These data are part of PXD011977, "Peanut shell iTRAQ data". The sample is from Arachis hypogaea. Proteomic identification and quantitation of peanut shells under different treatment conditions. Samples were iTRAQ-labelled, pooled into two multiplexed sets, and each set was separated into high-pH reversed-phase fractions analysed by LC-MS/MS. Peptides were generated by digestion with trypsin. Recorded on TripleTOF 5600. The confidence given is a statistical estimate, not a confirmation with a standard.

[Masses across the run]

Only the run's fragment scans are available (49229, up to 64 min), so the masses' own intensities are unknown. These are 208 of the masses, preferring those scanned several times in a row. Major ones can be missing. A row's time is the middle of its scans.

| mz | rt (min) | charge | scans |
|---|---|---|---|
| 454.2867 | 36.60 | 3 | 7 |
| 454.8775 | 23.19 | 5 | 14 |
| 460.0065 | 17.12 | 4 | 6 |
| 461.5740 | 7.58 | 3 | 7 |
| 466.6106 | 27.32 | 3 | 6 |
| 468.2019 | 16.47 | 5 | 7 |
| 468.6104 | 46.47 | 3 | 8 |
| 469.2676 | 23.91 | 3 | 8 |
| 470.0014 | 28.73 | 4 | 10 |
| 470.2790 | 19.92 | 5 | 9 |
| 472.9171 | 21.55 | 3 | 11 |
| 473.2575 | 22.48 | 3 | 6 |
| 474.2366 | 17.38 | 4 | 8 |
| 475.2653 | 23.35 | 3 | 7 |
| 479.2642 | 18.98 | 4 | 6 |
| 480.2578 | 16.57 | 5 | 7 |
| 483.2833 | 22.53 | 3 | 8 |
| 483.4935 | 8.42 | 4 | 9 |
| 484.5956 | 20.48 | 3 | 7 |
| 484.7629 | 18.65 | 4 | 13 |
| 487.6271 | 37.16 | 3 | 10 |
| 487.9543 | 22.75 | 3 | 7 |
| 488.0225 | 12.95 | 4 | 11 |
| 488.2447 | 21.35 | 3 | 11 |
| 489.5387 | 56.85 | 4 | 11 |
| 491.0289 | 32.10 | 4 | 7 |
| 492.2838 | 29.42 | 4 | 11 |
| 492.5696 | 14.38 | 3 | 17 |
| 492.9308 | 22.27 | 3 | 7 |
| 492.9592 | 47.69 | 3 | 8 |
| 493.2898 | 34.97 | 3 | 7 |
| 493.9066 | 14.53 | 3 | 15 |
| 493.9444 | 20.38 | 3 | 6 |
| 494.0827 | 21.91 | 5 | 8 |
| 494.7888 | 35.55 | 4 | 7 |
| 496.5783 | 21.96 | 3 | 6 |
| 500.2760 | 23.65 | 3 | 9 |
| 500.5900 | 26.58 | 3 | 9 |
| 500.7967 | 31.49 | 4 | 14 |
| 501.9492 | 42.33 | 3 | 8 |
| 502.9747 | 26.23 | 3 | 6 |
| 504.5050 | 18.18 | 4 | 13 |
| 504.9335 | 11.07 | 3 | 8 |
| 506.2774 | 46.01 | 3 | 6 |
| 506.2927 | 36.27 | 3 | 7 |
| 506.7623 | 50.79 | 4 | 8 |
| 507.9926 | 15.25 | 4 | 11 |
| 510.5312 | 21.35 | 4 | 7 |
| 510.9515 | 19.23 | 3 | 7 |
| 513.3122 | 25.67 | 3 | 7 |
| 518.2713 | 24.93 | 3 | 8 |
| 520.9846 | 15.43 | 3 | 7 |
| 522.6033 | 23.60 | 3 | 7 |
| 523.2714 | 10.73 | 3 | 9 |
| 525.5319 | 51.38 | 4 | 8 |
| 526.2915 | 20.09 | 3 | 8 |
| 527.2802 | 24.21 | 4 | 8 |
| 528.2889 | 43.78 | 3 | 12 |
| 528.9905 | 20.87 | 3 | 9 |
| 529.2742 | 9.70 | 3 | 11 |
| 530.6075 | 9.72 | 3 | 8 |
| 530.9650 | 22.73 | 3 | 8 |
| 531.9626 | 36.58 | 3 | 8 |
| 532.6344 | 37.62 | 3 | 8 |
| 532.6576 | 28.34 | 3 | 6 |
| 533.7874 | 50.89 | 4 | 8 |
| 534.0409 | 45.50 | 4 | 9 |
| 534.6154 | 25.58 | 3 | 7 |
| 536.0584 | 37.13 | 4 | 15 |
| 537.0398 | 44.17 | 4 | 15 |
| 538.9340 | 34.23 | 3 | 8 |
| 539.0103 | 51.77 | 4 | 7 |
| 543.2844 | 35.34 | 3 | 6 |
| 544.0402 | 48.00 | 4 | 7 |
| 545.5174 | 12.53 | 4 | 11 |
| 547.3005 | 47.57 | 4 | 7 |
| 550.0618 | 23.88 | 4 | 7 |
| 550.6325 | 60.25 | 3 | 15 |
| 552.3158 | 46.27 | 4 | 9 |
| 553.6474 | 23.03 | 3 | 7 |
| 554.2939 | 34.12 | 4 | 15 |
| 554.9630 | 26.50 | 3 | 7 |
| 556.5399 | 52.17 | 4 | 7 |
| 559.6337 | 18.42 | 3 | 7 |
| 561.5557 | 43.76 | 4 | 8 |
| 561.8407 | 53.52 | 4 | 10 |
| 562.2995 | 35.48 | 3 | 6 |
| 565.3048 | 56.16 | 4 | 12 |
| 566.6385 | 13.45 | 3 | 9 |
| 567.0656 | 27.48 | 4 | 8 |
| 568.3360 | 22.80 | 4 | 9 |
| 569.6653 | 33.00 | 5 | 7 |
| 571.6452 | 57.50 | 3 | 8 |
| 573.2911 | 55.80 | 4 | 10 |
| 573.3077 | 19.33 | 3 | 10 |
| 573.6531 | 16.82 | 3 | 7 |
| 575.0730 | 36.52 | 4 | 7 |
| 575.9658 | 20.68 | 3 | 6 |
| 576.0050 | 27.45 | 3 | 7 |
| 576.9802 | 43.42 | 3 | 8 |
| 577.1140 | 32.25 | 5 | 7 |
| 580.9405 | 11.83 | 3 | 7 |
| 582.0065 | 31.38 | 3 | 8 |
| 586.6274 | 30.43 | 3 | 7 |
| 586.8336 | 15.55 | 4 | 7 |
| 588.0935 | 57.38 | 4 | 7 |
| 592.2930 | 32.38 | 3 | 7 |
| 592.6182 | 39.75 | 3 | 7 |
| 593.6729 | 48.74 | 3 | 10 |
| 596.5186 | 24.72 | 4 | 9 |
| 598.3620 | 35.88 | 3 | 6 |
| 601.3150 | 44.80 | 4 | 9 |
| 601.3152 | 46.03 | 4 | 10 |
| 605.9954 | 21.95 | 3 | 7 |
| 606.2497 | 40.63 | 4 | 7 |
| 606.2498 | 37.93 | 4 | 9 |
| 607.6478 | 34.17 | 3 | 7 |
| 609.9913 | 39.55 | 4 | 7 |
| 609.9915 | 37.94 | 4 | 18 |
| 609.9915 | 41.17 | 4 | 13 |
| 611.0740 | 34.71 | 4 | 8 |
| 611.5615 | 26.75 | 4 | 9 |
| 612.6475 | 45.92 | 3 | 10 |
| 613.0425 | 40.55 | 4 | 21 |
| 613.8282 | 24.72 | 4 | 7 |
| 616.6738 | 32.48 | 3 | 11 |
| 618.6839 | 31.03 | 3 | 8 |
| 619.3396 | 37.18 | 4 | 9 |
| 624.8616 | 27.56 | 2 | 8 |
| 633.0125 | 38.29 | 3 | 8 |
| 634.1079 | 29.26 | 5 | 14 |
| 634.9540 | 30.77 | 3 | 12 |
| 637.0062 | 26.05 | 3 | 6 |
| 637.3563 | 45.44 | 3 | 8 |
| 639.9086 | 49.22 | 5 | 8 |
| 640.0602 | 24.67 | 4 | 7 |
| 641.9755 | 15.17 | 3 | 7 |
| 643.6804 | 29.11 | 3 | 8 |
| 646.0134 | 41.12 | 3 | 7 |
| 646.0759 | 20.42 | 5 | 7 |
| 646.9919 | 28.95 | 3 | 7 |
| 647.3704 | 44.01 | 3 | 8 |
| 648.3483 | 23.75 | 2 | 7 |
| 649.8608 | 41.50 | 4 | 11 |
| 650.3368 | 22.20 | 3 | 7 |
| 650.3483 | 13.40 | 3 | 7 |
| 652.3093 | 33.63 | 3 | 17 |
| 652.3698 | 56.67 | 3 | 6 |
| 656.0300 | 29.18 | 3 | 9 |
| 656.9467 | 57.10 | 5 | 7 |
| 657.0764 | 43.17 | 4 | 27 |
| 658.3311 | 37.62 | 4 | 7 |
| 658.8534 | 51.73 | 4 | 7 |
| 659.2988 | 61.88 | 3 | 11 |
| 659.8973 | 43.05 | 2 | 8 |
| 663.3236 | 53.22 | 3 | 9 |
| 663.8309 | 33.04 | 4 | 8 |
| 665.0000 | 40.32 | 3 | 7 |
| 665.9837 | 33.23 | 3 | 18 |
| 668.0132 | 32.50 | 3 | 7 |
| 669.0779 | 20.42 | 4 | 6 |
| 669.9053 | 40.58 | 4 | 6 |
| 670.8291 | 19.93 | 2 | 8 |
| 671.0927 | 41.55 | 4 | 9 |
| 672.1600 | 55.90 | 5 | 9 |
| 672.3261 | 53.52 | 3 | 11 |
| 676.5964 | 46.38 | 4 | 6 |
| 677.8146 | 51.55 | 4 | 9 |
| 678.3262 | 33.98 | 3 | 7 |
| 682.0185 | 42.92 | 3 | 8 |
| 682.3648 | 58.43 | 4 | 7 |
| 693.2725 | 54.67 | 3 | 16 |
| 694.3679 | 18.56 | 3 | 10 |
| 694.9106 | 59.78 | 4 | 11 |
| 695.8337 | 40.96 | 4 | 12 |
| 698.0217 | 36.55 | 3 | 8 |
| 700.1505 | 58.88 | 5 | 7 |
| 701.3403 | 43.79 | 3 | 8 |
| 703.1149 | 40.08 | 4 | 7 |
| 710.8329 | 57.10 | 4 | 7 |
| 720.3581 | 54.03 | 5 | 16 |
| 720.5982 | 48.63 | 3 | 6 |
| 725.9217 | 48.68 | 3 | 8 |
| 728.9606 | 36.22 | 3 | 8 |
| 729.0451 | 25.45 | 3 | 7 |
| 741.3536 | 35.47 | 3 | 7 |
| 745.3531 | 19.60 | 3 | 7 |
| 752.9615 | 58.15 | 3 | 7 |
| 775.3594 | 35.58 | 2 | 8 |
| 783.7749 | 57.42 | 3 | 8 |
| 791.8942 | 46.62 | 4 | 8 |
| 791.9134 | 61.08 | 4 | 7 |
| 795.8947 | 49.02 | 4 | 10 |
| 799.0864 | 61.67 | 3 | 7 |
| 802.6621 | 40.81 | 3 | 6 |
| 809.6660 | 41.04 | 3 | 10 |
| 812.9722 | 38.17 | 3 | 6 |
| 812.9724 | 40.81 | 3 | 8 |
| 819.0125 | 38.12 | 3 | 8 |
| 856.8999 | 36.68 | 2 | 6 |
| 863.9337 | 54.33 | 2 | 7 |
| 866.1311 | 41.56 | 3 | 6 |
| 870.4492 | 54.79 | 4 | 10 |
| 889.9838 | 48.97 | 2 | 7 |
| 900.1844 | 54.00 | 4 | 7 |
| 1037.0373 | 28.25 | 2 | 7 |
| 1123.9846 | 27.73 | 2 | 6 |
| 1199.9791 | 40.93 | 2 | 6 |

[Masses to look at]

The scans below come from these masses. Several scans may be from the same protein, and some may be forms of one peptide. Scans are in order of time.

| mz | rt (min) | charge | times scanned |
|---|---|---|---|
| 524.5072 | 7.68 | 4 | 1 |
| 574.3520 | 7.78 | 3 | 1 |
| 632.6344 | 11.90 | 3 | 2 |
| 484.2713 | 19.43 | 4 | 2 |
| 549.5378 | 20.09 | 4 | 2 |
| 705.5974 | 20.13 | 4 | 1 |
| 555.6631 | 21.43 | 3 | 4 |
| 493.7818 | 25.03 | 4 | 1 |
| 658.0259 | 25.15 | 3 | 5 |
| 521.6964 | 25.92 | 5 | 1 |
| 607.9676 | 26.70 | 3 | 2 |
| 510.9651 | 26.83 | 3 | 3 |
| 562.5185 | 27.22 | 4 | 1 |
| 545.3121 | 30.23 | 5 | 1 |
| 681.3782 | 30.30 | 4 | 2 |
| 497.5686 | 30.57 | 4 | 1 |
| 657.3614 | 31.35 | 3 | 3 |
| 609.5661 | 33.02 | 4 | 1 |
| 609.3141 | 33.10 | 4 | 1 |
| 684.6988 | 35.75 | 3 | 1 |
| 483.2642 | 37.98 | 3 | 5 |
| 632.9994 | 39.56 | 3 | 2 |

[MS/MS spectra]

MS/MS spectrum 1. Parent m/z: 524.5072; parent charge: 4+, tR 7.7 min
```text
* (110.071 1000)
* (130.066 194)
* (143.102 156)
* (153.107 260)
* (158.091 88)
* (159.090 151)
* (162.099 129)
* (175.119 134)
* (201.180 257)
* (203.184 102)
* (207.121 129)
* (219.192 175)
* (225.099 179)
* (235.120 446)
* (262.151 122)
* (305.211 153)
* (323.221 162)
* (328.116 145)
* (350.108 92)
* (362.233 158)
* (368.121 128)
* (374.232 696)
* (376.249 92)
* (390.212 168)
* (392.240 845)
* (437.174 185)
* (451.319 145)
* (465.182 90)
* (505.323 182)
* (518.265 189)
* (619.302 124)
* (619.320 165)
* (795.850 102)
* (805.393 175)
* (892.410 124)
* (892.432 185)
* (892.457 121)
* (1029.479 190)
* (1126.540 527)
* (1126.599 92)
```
Shortlist:
1) [iTRAQ8plex]-SLPDDHPHSWTQQSR (99%)
From: Tyrosinase copper-binding domain-containing protein (Ahy_A03g010959, A0A445DP80)
Peak labels:
imm H	110.071
y1-NH3+	158.091
imm W	159.090
y1+	175.119
internal-HP-CO	207.121
internal-HS	225.099
internal-HP	235.120
y2+	262.151
intact tag	305.211
internal-PDD	328.116
internal-DDH	368.121
y3+	390.212
b1+	392.240
b2+	505.323
y4+	518.265
y5+	619.320
y13++	795.850
y6+	805.393
y7+	892.432
y8+	1029.479
y9+	1126.540

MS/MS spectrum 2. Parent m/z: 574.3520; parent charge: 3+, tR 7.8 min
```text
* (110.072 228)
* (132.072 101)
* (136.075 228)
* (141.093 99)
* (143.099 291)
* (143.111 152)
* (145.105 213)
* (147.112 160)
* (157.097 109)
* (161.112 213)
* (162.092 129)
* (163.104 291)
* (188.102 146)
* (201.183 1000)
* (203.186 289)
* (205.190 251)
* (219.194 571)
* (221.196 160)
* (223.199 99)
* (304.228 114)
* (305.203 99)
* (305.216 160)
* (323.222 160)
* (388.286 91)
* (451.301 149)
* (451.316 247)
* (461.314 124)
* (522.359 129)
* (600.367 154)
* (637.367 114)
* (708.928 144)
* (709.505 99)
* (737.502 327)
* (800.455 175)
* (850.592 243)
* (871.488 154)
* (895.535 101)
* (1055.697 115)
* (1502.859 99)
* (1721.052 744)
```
Shortlist:
1) [iTRAQ8plex]-K[iTRAQ8plex]IAYDAK[iTRAQ8plex] (99%)
From: 60S acidic ribosomal protein P0 (Ahy_B06g085769, A0A444YVI6)
Peak labels:
imm Y	136.075
intact tag	305.216
y1+	451.316
b3++	461.314
y2+	522.359
b5++	600.367
y3+	637.367
a1+	709.505
b1+	737.502
y4+	800.455
b2+	850.592
y5+	871.488
prec+	1721.052

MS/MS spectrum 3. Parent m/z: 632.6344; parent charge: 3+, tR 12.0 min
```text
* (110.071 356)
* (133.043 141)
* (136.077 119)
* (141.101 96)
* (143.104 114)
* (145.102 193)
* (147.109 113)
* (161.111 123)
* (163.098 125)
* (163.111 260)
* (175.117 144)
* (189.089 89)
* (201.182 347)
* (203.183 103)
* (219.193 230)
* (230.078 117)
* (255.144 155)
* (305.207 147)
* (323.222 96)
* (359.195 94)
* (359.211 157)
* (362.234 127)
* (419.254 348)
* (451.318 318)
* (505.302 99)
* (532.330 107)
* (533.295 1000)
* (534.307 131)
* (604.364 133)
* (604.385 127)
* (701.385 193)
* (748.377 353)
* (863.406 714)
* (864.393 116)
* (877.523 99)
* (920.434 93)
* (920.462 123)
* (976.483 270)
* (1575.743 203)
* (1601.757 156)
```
Shortlist:
1) [iTRAQ8plex]-GGNVC[Carbamidomethyl]QIN[Deamidated]NFQSPR (98%)
From: Subtilisin-like protease (Ahy_A04g017838, A0A445DC98)
Peak labels:
imm C(cam)	133.043
y1+	175.117
internal-N[Deamidated]N	230.078
y2-NH3+	255.144
intact tag	305.207
y3+	359.211
b1+	362.234
b2+	419.254
a3+	505.302
b3+	533.295
b3+ isotope	534.307
y6+	748.377
y7+	863.406
b6+	920.462
y8+	976.483

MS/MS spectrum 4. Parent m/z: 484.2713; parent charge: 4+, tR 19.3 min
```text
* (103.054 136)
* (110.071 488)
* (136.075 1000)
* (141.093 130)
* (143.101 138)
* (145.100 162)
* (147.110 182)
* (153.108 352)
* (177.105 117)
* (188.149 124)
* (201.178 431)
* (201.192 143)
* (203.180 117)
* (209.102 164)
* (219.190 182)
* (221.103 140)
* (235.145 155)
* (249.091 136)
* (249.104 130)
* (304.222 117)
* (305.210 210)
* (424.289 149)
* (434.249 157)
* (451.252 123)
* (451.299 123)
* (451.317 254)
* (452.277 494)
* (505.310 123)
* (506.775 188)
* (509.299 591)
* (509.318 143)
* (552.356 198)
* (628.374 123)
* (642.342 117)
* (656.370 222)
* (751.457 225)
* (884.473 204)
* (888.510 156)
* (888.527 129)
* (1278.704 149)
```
Shortlist:
1) [iTRAQ8plex]-FGFYVQHAQTK[iTRAQ8plex] (99%)
From: MI domain-containing protein (Ahy_B01g054119, A0A445ATC1)
Peak labels:
imm H	110.071
imm Y	136.075
internal-HA	209.102
intact tag	305.210
a1+	424.289
y1+	451.317
b1+	452.277
b2+	509.299
y2+	552.356
a3+	628.374
b3+	656.370
y4+	751.457
y5+	888.527
y8+	1278.704

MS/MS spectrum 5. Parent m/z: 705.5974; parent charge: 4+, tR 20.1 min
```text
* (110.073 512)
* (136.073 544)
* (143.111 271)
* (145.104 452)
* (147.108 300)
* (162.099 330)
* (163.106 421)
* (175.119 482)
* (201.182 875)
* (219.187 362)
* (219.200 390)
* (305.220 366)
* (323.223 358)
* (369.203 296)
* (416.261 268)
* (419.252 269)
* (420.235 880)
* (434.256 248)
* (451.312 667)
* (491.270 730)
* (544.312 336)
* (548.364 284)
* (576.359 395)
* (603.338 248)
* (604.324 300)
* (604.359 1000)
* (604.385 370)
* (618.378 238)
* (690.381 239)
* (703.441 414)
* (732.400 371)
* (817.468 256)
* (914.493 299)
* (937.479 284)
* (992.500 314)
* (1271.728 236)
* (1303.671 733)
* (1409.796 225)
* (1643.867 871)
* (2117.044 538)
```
Shortlist:
1) [iTRAQ8plex]-DALVGGETEPSRPLTMESTQGALR (50%)
2) [iTRAQ8plex]-DALVGGETEPSRPLTMESTQGAIR (50%)
The sequence fits with Ile and with Leu.
From: non-specific serine/threonine protein kinase (Ahy_A09g046053, A0A445BNT9)
Peak labels, taking the likeliest candidate:
y1+	175.119
y4+	416.261
b1+	420.235
b2+	491.270
y5+	544.312
a3+	576.359
b3+	604.359
b4+	703.441
y7+	732.400
b6+	817.468
b15++	914.493
y17++	937.479
y9+	992.500
y12+	1303.671
y15+	1643.867
y20+	2117.044

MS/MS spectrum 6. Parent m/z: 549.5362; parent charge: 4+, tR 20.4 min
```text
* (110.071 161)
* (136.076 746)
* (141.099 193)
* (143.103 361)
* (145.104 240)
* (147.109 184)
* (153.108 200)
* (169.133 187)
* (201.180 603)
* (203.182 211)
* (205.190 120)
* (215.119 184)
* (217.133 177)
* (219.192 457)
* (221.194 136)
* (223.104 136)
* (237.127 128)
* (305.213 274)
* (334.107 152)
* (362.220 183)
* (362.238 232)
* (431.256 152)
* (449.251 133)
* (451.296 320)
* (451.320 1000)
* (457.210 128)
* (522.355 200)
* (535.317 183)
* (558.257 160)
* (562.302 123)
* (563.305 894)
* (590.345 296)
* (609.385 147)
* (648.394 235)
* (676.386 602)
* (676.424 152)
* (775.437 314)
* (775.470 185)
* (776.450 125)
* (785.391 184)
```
Shortlist:
1) [iTRAQ8plex]-GSNIVIMDSYSDSAK[iTRAQ8plex] (99%)
From: Rhodanese domain-containing protein (Ahy_A01g000286, A0A445EJR8)
Peak labels:
imm Y	136.076
intact tag	305.213
internal-MDS	334.107
b1+	362.238
b2-H2O+	431.256
b2+	449.251
y1+	451.320
y2+	522.355
a3+	535.317
b3+	563.305
y3+	609.385
a4+	648.394
b4+	676.386
b5+	775.470

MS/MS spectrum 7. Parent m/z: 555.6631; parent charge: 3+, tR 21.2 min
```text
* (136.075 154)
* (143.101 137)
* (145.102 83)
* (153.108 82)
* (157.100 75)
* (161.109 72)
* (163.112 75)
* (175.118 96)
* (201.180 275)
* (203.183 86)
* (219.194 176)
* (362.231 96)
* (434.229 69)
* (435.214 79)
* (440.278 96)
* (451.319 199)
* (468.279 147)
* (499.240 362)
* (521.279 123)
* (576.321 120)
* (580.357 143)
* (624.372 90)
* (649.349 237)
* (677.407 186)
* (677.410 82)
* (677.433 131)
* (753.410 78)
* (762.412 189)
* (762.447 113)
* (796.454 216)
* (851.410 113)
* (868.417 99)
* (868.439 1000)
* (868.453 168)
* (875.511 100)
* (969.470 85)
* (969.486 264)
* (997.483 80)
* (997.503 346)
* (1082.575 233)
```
Shortlist:
1) [iTRAQ8plex]-TN[Deamidated]AGILLPEK[iTRAQ8plex] (98%)
From: Protein groES (Ahy_A10g047357, A0A445B2D9)
Peak labels:
y1+	451.319
b2+	521.279
y2+	580.357
b4+	649.349
y3+	677.410
b5+	762.447
b6+	875.511

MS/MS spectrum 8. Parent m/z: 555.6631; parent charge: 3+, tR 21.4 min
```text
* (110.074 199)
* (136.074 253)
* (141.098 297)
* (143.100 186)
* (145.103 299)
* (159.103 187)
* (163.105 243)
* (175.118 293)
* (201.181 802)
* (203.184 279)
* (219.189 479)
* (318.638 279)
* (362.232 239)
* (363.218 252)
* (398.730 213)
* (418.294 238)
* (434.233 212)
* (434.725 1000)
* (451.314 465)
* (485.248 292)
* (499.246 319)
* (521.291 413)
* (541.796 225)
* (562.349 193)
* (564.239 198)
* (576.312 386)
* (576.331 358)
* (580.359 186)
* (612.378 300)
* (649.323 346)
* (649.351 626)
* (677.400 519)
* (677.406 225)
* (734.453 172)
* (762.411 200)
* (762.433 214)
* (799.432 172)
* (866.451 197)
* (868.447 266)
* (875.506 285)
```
The same precursor as scan 7 and at about the same time. Recurring here: that scan's b2+, b4+, b5+, b6+, y1+, y2+ and y3+.
Shortlist:
1) [iTRAQ8plex]-TN[Deamidated]AGILLPEK[iTRAQ8plex] (98%)
From: Protein groES (Ahy_A10g047357, A0A445B2D9)
Peak labels:
y1+	451.314
b2+	521.291
y2-H2O+	562.349
y2+	580.359
b4+	649.351
y3+	677.406
b5+	762.433
b6+	875.506

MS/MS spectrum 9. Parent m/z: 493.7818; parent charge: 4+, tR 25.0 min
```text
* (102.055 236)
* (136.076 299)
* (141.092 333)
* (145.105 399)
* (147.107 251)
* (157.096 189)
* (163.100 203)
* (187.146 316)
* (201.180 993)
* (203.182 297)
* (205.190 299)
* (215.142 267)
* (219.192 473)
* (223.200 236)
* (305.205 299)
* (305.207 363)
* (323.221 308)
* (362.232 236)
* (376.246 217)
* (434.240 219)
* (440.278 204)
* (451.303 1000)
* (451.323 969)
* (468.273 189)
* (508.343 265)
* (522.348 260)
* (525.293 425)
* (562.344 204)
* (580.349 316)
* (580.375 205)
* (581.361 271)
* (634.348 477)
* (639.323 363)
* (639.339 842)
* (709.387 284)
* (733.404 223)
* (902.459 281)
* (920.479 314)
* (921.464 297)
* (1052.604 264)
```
Shortlist:
1) [iTRAQ8plex]-YGNPTTIVLEEK[iTRAQ8plex] (99%)
From: a variant or close relative of plant cystathionine gamma-synthase (Ahy_A10g047649, A0A445B325)
Peak labels:
imm E	102.055
imm Y	136.076
intact tag	305.207
a1+	440.278
y1+	451.323
b1+	468.273
b2+	525.293
y2-H2O+	562.344
y2+	580.349
b3+	639.339
y3+	709.387
b6-H2O+	920.479
b6-NH3+	921.464

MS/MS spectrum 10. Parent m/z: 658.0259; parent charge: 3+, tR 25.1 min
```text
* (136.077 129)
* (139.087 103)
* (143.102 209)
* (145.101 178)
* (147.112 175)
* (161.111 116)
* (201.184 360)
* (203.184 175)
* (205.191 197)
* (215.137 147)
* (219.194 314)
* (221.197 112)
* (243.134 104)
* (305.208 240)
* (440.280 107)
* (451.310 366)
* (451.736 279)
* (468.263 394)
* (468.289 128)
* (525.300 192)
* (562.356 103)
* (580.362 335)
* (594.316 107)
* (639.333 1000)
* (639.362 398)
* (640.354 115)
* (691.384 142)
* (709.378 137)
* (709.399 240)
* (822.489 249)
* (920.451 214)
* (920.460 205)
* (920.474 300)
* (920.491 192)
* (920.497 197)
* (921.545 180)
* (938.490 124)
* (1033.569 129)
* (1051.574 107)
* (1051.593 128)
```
The same neutral mass as scan 9, in a different charge state and at about the same time. Shared peaks include scan 9's b2+, b3+, y2+ and y3+.
Shortlist:
1) [iTRAQ8plex]-YGNPTTIVLEEK[iTRAQ8plex] (99%)
From: a variant or close relative of plant cystathionine gamma-synthase (Ahy_A10g047649, A0A445B325)
Peak labels:
imm Y	136.077
internal-TI	215.137
internal-LE	243.134
intact tag	305.208
a1+	440.280
y1+	451.310
b1+	468.289
b2+	525.300
y2-H2O+	562.356
y2+	580.362
b3+	639.333
y3-H2O+	691.384
y3+	709.399
y4+	822.489
b6-H2O+	920.474
y5+	921.545
b6+	938.490
b7-H2O+	1033.569
b7+	1051.574

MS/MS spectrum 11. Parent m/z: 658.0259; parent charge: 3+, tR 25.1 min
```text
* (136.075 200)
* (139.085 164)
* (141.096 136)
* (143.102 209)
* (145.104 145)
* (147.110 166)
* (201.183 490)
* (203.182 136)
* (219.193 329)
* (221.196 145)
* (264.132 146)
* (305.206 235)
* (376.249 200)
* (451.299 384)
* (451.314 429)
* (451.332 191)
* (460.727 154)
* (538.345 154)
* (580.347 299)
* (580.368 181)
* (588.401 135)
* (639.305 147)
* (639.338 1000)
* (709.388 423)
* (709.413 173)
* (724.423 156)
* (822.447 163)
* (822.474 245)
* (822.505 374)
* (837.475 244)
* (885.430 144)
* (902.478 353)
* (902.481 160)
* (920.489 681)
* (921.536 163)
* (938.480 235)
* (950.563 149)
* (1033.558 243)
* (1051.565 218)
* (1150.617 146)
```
Same precursor as scan 10 and at about the same time. Recurring here: that scan's b3+, b6+, b7+, y1+, y2+, y3+, y4+ and y5+.
Shortlist:
1) [iTRAQ8plex]-YGNPTTIVLEEK[iTRAQ8plex] (99%)
From: a variant or close relative of plant cystathionine gamma-synthase (Ahy_A10g047649, A0A445B325)
Peak labels:
imm Y	136.075
intact tag	305.206
y1+	451.314
y2+	580.368
b3+	639.338
y3+	709.413
y10++	724.423
y4+	822.474
b6-H2O+	920.489
y5+	921.536
b6+	938.480
b7-H2O+	1033.558
b7+	1051.565
b8+	1150.617

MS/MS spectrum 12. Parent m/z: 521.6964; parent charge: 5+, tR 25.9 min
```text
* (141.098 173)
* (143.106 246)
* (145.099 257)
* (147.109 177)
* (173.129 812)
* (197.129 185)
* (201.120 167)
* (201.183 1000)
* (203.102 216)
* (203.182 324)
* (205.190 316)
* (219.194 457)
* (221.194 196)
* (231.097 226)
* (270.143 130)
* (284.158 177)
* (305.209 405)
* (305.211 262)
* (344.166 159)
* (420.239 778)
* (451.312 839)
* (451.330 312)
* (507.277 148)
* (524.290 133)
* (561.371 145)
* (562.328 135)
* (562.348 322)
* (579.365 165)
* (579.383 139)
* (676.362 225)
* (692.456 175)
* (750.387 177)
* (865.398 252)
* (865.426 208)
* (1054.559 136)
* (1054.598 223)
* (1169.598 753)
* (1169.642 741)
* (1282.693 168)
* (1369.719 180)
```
Shortlist:
1) [iTRAQ8plex]-DSK[iTRAQ8plex]DDISLSITELQK[iTRAQ8plex] (99%)
From: ATP synthase subunit gamma (Ahy_A10g047851, A0A445B3M2)
Peak labels:
intact tag	305.211
b1+	420.239
y1+	451.312
b2+	507.277
y2-H2O+	561.371
y2-NH3+	562.348
y2+	579.383
b7-H2O++	676.362
y3+	692.456
internal-SK[iTRAQ8plex]DD	750.387
b4+	1054.598
b5+	1169.642
b6+	1282.693
b7+	1369.719

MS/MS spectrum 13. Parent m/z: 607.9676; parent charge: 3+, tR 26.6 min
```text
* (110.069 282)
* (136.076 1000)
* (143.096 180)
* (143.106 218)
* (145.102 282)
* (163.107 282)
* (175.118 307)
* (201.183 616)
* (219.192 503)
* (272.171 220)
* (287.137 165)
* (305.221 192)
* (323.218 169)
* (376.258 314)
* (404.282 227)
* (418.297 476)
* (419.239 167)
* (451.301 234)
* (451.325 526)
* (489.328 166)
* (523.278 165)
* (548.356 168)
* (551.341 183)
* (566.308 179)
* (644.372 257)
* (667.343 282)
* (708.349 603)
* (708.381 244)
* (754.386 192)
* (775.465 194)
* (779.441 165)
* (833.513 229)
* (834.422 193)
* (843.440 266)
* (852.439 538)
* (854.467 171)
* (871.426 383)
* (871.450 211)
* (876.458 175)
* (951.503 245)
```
Shortlist:
1) [iTRAQ8plex]-AM[Oxidation]AGGYVGQTFFPR (99%)
From: UBC core domain-containing protein (Ahy_B05g079433, A0A444Z9T6)
Peak labels:
imm Y	136.076
y1+	175.118
y2+	272.171
internal-GQT	287.137
y3+	419.239
b2+	523.278
y4+	566.308
b5-CH4SO+	644.372
y5+	667.343
y7-H2O+	834.422
a6+	843.440
y7+	852.439
b6+	871.426
y8+	951.503

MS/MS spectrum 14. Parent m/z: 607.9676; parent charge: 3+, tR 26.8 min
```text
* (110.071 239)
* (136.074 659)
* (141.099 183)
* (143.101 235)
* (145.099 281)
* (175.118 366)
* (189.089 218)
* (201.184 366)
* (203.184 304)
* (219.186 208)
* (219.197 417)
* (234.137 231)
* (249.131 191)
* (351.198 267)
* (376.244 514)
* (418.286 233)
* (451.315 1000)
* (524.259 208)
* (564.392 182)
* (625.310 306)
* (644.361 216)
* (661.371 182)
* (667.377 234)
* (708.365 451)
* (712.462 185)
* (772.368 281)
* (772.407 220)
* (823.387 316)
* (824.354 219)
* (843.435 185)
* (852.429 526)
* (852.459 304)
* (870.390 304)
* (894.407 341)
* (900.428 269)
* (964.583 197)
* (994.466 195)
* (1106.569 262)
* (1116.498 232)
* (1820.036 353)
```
Shortlist:
1) [iTRAQ8plex]-AM[Oxidation]AGGYVGQTFFPR (90%)
From: UBC core domain-containing protein (Ahy_B05g079433, A0A444Z9T6)
Peak labels:
imm Y	136.074
y1+	175.118
b1+	376.244
b5-CH4SO+	644.361
b5+	708.365
y7+	852.429

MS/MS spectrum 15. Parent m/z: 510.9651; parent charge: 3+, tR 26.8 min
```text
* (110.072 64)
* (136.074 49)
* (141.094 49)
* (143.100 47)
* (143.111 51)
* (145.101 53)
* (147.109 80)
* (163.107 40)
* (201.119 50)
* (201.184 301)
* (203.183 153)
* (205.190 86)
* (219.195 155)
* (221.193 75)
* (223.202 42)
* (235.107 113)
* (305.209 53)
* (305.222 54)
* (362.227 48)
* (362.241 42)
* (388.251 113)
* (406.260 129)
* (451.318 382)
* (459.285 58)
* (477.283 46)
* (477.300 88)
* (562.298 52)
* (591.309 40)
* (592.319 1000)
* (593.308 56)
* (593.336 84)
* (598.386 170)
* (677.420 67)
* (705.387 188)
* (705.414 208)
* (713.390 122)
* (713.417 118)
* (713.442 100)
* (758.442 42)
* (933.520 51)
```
Shortlist:
1) [iTRAQ8plex]-TADLIDFK[iTRAQ8plex] (99%)
From: plant cystathionine gamma-synthase (Ahy_A10g047649, A0A445B325)
Peak labels:
intact tag	305.209
b1+	406.260
y1+	451.318
b2-H2O+	459.285
b2+	477.300
b3+	592.319
y2+	598.386
a4+	677.420
b4+	705.414
y3+	713.417
b6+	933.520

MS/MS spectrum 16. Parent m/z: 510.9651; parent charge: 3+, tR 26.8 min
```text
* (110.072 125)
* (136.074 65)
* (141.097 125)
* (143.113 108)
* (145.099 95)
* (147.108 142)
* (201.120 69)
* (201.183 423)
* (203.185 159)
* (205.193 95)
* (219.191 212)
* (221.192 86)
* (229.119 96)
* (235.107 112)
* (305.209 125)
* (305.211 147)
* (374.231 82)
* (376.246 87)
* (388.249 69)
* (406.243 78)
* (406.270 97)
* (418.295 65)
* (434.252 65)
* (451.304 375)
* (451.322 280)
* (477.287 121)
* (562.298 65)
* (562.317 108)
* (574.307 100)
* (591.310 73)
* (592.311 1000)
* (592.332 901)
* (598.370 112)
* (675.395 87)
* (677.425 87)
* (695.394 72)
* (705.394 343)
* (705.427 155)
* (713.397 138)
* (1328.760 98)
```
Shortlist:
1) [iTRAQ8plex]-TADLIDFK[iTRAQ8plex] (99%)
From: plant cystathionine gamma-synthase (Ahy_A10g047649, A0A445B325)
Peak labels:
intact tag	305.209
b1+	406.243
y1+	451.322
b2+	477.287
b3-H2O+	574.307
b3+	592.332
y2+	598.370
y3-H2O+	695.394
b4+	705.394
y3+	713.397

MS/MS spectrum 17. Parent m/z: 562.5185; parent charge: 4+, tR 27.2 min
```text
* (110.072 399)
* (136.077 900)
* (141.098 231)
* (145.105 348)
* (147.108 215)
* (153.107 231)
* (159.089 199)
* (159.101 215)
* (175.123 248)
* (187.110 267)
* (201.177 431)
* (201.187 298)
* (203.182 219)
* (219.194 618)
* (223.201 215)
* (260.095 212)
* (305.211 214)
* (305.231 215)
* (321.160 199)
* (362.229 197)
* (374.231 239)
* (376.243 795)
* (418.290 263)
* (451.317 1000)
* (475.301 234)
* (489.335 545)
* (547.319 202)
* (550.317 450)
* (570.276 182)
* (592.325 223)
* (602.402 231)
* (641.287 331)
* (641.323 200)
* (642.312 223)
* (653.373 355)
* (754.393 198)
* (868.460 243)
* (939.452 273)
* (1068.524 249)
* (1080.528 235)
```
Shortlist:
1) [iTRAQ8plex]-STGVDGSGDVEANLATMYR (99%)
From: Tyrosinase copper-binding domain-containing protein (Ahy_A03g010959, A0A445DP80)
Peak labels:
imm Y	136.077
y1+	175.123
internal-DGS	260.095
intact tag	305.211
y5++	321.160
b2-H2O+	475.301
b3+	550.317
y4+	570.276
y5+	641.323
y6+	754.393
y7+	868.460
y8+	939.452
y9+	1068.524
b9+	1080.528

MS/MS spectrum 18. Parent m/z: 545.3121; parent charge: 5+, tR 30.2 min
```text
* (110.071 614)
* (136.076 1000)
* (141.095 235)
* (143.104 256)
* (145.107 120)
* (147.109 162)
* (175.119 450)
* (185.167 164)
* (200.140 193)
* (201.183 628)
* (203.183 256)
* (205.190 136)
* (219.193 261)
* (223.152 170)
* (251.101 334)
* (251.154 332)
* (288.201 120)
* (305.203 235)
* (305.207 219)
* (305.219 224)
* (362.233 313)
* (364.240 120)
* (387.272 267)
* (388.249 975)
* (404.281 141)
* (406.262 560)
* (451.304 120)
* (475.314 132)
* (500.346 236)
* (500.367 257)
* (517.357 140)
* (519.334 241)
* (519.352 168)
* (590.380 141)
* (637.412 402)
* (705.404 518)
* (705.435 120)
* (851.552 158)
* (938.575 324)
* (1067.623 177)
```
Shortlist:
1) [iTRAQ8plex]-TLADYNIQK[iTRAQ8plex]ESTLHLVLR (99%)
From: Polyubiquitin (Ahy_A03g015035, A0A445A4C5)
Peak labels:
imm H	110.071
imm Y	136.076
y1+	175.119
internal-LH-CO	223.152
internal-LH	251.154
y2+	288.201
intact tag	305.207
internal-LHL	364.240
y3+	387.272
b1+	406.262
y4+	500.346
b2+	519.352
b3+	590.380
y5+	637.412
b4+	705.404
y7+	851.552
y8+	938.575
y9+	1067.623

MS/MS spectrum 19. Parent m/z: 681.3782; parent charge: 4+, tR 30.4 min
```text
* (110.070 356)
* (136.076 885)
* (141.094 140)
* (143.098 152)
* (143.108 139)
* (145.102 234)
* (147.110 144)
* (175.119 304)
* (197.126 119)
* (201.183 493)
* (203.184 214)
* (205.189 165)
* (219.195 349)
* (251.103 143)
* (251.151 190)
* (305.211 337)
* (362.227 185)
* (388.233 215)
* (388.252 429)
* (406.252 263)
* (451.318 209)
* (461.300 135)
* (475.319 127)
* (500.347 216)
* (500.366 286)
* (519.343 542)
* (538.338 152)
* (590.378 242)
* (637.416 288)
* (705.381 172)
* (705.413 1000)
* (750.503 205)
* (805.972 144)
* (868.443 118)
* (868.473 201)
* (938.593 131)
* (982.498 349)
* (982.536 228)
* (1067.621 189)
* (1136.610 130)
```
Same neutral mass as scan 18, at another charge and at about the same time. Shared peaks include that scan's b2+, b3+, b4+, y1+, y4+, y5+, y8+ and y9+.
Shortlist:
1) [iTRAQ8plex]-TLADYNIQK[iTRAQ8plex]ESTLHLVLR (99%)
From: Polyubiquitin (Ahy_A03g015035, A0A445A4C5)
Peak labels:
imm H	110.070
imm Y	136.076
y1+	175.119
internal-LH	251.151
intact tag	305.211
b1+	406.252
y4+	500.347
b2+	519.343
b3+	590.378
y5+	637.416
b4+	705.413
y6+	750.503
y11-NH3++	805.972
b5+	868.473
y8+	938.593
b6+	982.498
y9+	1067.621

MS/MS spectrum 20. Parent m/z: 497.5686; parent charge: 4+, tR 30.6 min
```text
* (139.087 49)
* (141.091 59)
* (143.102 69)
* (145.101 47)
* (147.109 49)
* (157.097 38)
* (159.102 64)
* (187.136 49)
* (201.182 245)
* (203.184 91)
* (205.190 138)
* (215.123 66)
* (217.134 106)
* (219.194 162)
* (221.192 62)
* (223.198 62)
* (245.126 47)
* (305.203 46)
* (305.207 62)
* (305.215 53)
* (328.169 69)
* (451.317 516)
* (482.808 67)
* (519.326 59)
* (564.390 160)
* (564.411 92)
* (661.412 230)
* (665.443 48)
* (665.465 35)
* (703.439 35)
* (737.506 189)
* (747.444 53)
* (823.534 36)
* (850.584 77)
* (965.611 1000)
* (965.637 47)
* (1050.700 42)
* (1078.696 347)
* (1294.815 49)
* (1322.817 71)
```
Shortlist:
1) [iTRAQ8plex]-K[iTRAQ8plex]LDLPFTLK[iTRAQ8plex] (99%)
From: Tyrosinase copper-binding domain-containing protein (Ahy_A03g010959, A0A445DP80)
Peak labels:
intact tag	305.207
y1+	451.317
y2+	564.411
y3+	665.443
b7-H2O++	703.439
b1+	737.506
b2+	850.584
b3+	965.637
a4+	1050.700
b4+	1078.696
a6+	1294.815
b6+	1322.817

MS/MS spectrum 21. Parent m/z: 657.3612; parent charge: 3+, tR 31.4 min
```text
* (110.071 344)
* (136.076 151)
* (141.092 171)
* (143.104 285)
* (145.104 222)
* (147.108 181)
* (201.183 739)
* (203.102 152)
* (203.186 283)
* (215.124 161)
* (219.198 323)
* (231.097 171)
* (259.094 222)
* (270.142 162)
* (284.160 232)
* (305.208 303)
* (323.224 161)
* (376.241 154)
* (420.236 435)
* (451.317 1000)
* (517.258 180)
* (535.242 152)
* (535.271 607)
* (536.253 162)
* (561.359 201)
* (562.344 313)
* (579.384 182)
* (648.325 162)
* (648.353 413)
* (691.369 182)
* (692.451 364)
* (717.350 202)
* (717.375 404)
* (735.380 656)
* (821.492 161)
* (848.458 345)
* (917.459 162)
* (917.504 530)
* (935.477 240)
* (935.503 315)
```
Relative to scan 12, the neutral mass is about 634.38 Da lighter. The peaks in common include that scan's b1+, y1+, y2+ and y3+. Moved by the same mass: scan 12's b5+ to 535.271 (b2+ here).
Shortlist:
1) [iTRAQ8plex]-DDISLSITELQK[iTRAQ8plex] (99%)
From: ATP synthase subunit gamma (Ahy_A10g047851, A0A445B3M2)
Peak labels:
internal-TE-CO	203.102
internal-TE	231.097
intact tag	305.208
b1+	420.236
y1+	451.317
b2-H2O+	517.258
b2+	535.271
y2-H2O+	561.359
y2-NH3+	562.344
y2+	579.384
b3+	648.353
y3+	692.451
b4-H2O+	717.375
b4+	735.380
y4+	821.492
b5+	848.458
b6-H2O+	917.504
b6+	935.503

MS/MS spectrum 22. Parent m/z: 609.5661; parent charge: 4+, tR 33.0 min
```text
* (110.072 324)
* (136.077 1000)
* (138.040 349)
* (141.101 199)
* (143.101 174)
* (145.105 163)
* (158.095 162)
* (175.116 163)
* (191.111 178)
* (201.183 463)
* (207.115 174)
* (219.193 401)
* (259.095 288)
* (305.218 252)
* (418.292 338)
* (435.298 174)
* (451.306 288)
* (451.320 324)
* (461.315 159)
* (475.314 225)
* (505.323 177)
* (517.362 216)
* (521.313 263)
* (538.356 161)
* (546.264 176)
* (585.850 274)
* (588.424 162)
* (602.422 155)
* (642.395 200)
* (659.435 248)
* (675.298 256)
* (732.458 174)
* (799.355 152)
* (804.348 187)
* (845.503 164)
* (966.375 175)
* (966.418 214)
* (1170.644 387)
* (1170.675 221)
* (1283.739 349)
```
Shortlist:
1) [iTRAQ8plex]-RVPLVGDELIAYEEEQNR isolated at M+1 (99%)
From: Cleavage and polyadenylation specificity factor subunit 2 (Ahy_B05g073957, A0A444YXI2)
Peak labels:
imm Y	136.077
y1-NH3+	158.095
y1+	175.116
intact tag	305.218
b5++	435.298
b1+	461.315
b7++	521.313
y4+	546.264
b8++	585.850
b9++	642.395
y5+	675.298
y6+	804.348
b8+	1170.675
b9+	1283.739

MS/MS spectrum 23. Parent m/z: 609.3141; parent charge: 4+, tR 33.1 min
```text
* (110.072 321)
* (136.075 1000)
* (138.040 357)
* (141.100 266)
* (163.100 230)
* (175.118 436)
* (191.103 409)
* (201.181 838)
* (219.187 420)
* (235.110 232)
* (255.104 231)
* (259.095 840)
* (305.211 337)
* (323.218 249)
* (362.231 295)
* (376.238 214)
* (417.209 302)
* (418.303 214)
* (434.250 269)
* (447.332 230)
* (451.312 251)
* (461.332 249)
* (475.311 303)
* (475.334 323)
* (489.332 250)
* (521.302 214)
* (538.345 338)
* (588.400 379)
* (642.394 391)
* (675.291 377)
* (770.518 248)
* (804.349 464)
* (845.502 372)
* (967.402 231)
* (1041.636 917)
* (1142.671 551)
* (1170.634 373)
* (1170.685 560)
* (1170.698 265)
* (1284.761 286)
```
Shortlist:
1) [iTRAQ8plex]-RVPLVGDELIAYEEEQNR (99%)
From: Cleavage and polyadenylation specificity factor subunit 2 (Ahy_B05g073957, A0A444YXI2)
Peak labels:
imm Y	136.075
y1+	175.118
intact tag	305.211
y3+	417.209
b1+	461.332
b7++	521.302
b9++	642.394
y5+	675.291
b4+	770.518
y6+	804.349
y7+	967.402
b7+	1041.636
a8+	1142.671
b8+	1170.685

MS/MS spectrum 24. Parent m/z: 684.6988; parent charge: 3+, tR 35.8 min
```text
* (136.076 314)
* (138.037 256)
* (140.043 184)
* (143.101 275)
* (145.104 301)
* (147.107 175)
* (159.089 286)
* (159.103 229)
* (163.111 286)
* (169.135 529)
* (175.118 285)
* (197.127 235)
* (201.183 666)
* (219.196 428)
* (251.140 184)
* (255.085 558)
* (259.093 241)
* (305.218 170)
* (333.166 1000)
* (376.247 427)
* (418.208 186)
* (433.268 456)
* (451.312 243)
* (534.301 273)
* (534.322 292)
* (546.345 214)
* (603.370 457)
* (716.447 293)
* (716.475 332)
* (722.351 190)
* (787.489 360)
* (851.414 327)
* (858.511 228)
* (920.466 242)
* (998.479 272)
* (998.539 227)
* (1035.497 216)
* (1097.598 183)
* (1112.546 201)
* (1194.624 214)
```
Shortlist:
1) [iTRAQ8plex]-QLGLAAPVFSTEPVYR (99%)
From: Cleavage and polyadenylation specificity factor subunit 2 (Ahy_B05g073957, A0A444YXI2)
Peak labels:
imm Y	136.076
y1+	175.118
b1+	433.268
y4+	534.301
b2+	546.345
b3+	603.370
b4+	716.447
b5+	787.489
y7+	851.414
b6+	858.511
y8+	998.479
y10+	1194.624

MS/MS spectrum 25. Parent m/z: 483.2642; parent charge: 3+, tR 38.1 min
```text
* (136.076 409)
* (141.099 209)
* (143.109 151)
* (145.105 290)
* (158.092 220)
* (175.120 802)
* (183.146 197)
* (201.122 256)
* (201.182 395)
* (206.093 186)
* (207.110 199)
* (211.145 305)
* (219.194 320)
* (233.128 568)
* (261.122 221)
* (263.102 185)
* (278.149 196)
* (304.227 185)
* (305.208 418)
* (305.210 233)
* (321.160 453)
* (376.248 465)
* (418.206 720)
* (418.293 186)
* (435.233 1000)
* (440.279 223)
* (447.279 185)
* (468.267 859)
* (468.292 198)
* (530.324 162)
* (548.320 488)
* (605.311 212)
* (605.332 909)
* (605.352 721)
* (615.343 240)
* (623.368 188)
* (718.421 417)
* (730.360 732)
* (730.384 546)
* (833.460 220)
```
Shortlist:
1) [iTRAQ8plex]-YFDLGLPYR (99%)
From: Isocitrate dehydrogenase [NADP] (Ahy_A07g032256, A0A444YCA5)
Peak labels:
imm Y	136.076
y1-NH3+	158.092
y1+	175.120
internal-LP-CO	183.146
internal-LP	211.145
internal-PY-CO	233.128
internal-PY	261.122
internal-FD	263.102
intact tag	305.210
y2-NH3+	321.160
y3-NH3+	418.206
y3+	435.233
a1+	440.279
b1+	468.267
y4+	548.320
y5+	605.332
b2+	615.343
y6+	718.421
b3+	730.360
y7+	833.460

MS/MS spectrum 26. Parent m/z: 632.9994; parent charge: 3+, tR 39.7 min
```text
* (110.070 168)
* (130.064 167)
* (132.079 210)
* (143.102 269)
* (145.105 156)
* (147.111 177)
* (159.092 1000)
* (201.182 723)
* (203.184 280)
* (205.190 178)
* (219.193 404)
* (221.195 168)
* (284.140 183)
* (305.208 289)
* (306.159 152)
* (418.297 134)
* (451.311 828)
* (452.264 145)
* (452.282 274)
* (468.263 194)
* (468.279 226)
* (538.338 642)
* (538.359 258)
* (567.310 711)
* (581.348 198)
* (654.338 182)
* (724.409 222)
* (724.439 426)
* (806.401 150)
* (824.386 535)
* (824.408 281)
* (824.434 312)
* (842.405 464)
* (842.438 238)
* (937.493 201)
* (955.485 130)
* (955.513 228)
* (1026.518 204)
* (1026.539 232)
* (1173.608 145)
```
Shortlist:
1) [iTRAQ8plex]-FDSSTLAFWSK[iTRAQ8plex] (99%)
From: FYVE-type domain-containing protein (Ahy_A06g026209, A0A445CJR8)
Peak labels:
imm W	159.092
intact tag	305.208
y1+	451.311
b1+	452.282
y2+	538.359
b2+	567.310
b3+	654.338
y3+	724.439
b5-H2O+	824.408
b5+	842.405
b6-H2O+	937.493
b6+	955.513
b7+	1026.539
b8+	1173.608

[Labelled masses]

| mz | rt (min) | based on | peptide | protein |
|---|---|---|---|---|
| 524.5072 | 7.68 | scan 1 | [iTRAQ8plex]-SLPDDHPHSWTQQSR | Tyrosinase copper-binding domain-containing protein (A0A445DP80) |
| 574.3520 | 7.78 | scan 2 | [iTRAQ8plex]-K[iTRAQ8plex]IAYDAK[iTRAQ8plex] | 60S acidic ribosomal protein P0 (A0A444YVI6) |
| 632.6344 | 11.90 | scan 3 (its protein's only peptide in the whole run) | [iTRAQ8plex]-GGNVC[Carbamidomethyl]QIN[Deamidated]NFQSPR | Subtilisin-like protease (A0A445DC98) (rests on one peptide) |
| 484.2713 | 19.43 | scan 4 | [iTRAQ8plex]-FGFYVQHAQTK[iTRAQ8plex] | MI domain-containing protein (A0A445ATC1) |
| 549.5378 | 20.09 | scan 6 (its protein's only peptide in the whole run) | [iTRAQ8plex]-GSNIVIMDSYSDSAK[iTRAQ8plex] | Rhodanese domain-containing protein (A0A445EJR8) (rests on one peptide) |
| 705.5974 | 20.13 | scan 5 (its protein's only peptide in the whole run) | [iTRAQ8plex]-DALVGGETEPSRPLTMESTQGALR (I or L uncertain) | non-specific serine/threonine protein kinase (A0A445BNT9) (rests on one peptide) |
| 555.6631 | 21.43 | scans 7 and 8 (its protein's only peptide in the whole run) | [iTRAQ8plex]-TN[Deamidated]AGILLPEK[iTRAQ8plex] | Protein groES (A0A445B2D9) (rests on one peptide) |
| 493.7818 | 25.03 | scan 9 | [iTRAQ8plex]-YGNPTTIVLEEK[iTRAQ8plex] | a variant or close relative of plant cystathionine gamma-synthase (A0A445B325) |
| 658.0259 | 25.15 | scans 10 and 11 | [iTRAQ8plex]-YGNPTTIVLEEK[iTRAQ8plex] | a variant or close relative of plant cystathionine gamma-synthase (A0A445B325) |
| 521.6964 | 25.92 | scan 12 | [iTRAQ8plex]-DSK[iTRAQ8plex]DDISLSITELQK[iTRAQ8plex] | ATP synthase subunit gamma (A0A445B3M2) |
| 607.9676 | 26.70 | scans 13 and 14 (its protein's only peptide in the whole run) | [iTRAQ8plex]-AM[Oxidation]AGGYVGQTFFPR | UBC core domain-containing protein (A0A444Z9T6) (rests on one peptide) |
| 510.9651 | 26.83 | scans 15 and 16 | [iTRAQ8plex]-TADLIDFK[iTRAQ8plex] | plant cystathionine gamma-synthase (A0A445B325) |
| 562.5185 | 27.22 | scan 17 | [iTRAQ8plex]-STGVDGSGDVEANLATMYR | Tyrosinase copper-binding domain-containing protein (A0A445DP80) |
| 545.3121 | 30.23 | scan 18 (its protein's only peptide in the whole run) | [iTRAQ8plex]-TLADYNIQK[iTRAQ8plex]ESTLHLVLR | Polyubiquitin (A0A445A4C5) (rests on one peptide) |
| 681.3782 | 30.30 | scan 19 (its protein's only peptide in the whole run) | [iTRAQ8plex]-TLADYNIQK[iTRAQ8plex]ESTLHLVLR | Polyubiquitin (A0A445A4C5) (rests on one peptide) |
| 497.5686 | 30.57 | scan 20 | [iTRAQ8plex]-K[iTRAQ8plex]LDLPFTLK[iTRAQ8plex] | Tyrosinase copper-binding domain-containing protein (A0A445DP80) |
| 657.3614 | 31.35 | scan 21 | [iTRAQ8plex]-DDISLSITELQK[iTRAQ8plex] | ATP synthase subunit gamma (A0A445B3M2) |
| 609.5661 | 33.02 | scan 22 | [iTRAQ8plex]-RVPLVGDELIAYEEEQNR isolated at M+1 | Cleavage and polyadenylation specificity factor subunit 2 (A0A444YXI2) |
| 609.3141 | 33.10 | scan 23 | [iTRAQ8plex]-RVPLVGDELIAYEEEQNR | Cleavage and polyadenylation specificity factor subunit 2 (A0A444YXI2) |
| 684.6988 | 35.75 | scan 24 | [iTRAQ8plex]-QLGLAAPVFSTEPVYR | Cleavage and polyadenylation specificity factor subunit 2 (A0A444YXI2) |
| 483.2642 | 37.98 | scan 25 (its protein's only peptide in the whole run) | [iTRAQ8plex]-YFDLGLPYR | Isocitrate dehydrogenase [NADP] (A0A444YCA5) (rests on one peptide) |
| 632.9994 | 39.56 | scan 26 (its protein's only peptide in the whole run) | [iTRAQ8plex]-FDSSTLAFWSK[iTRAQ8plex] | FYVE-type domain-containing protein (A0A445CJR8) (rests on one peptide) |

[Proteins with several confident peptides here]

- Scans 1, 17 and 20: 3 peptides of Tyrosinase copper-binding domain-containing protein (Ahy_A03g010959, A0A445DP80). These scans cover residues 149-163, 264-282 and 437-445 of its 573 residues.
- Scans 9, 10, 11, 15 and 16: 2 peptides of plant cystathionine gamma-synthase (Ahy_A10g047649, A0A445B325) or of its close relatives.
- Scans 12 and 21: 2 peptides of ATP synthase subunit gamma (Ahy_A10g047851, A0A445B3M2). These scans cover residues 156-170 of its 321 residues.
- Scans 22, 23 and 24: 2 peptides of Cleavage and polyadenylation specificity factor subunit 2 (Ahy_B05g073957, A0A444YXI2). These scans cover residues 77-92 and 381-398 of its 792 residues.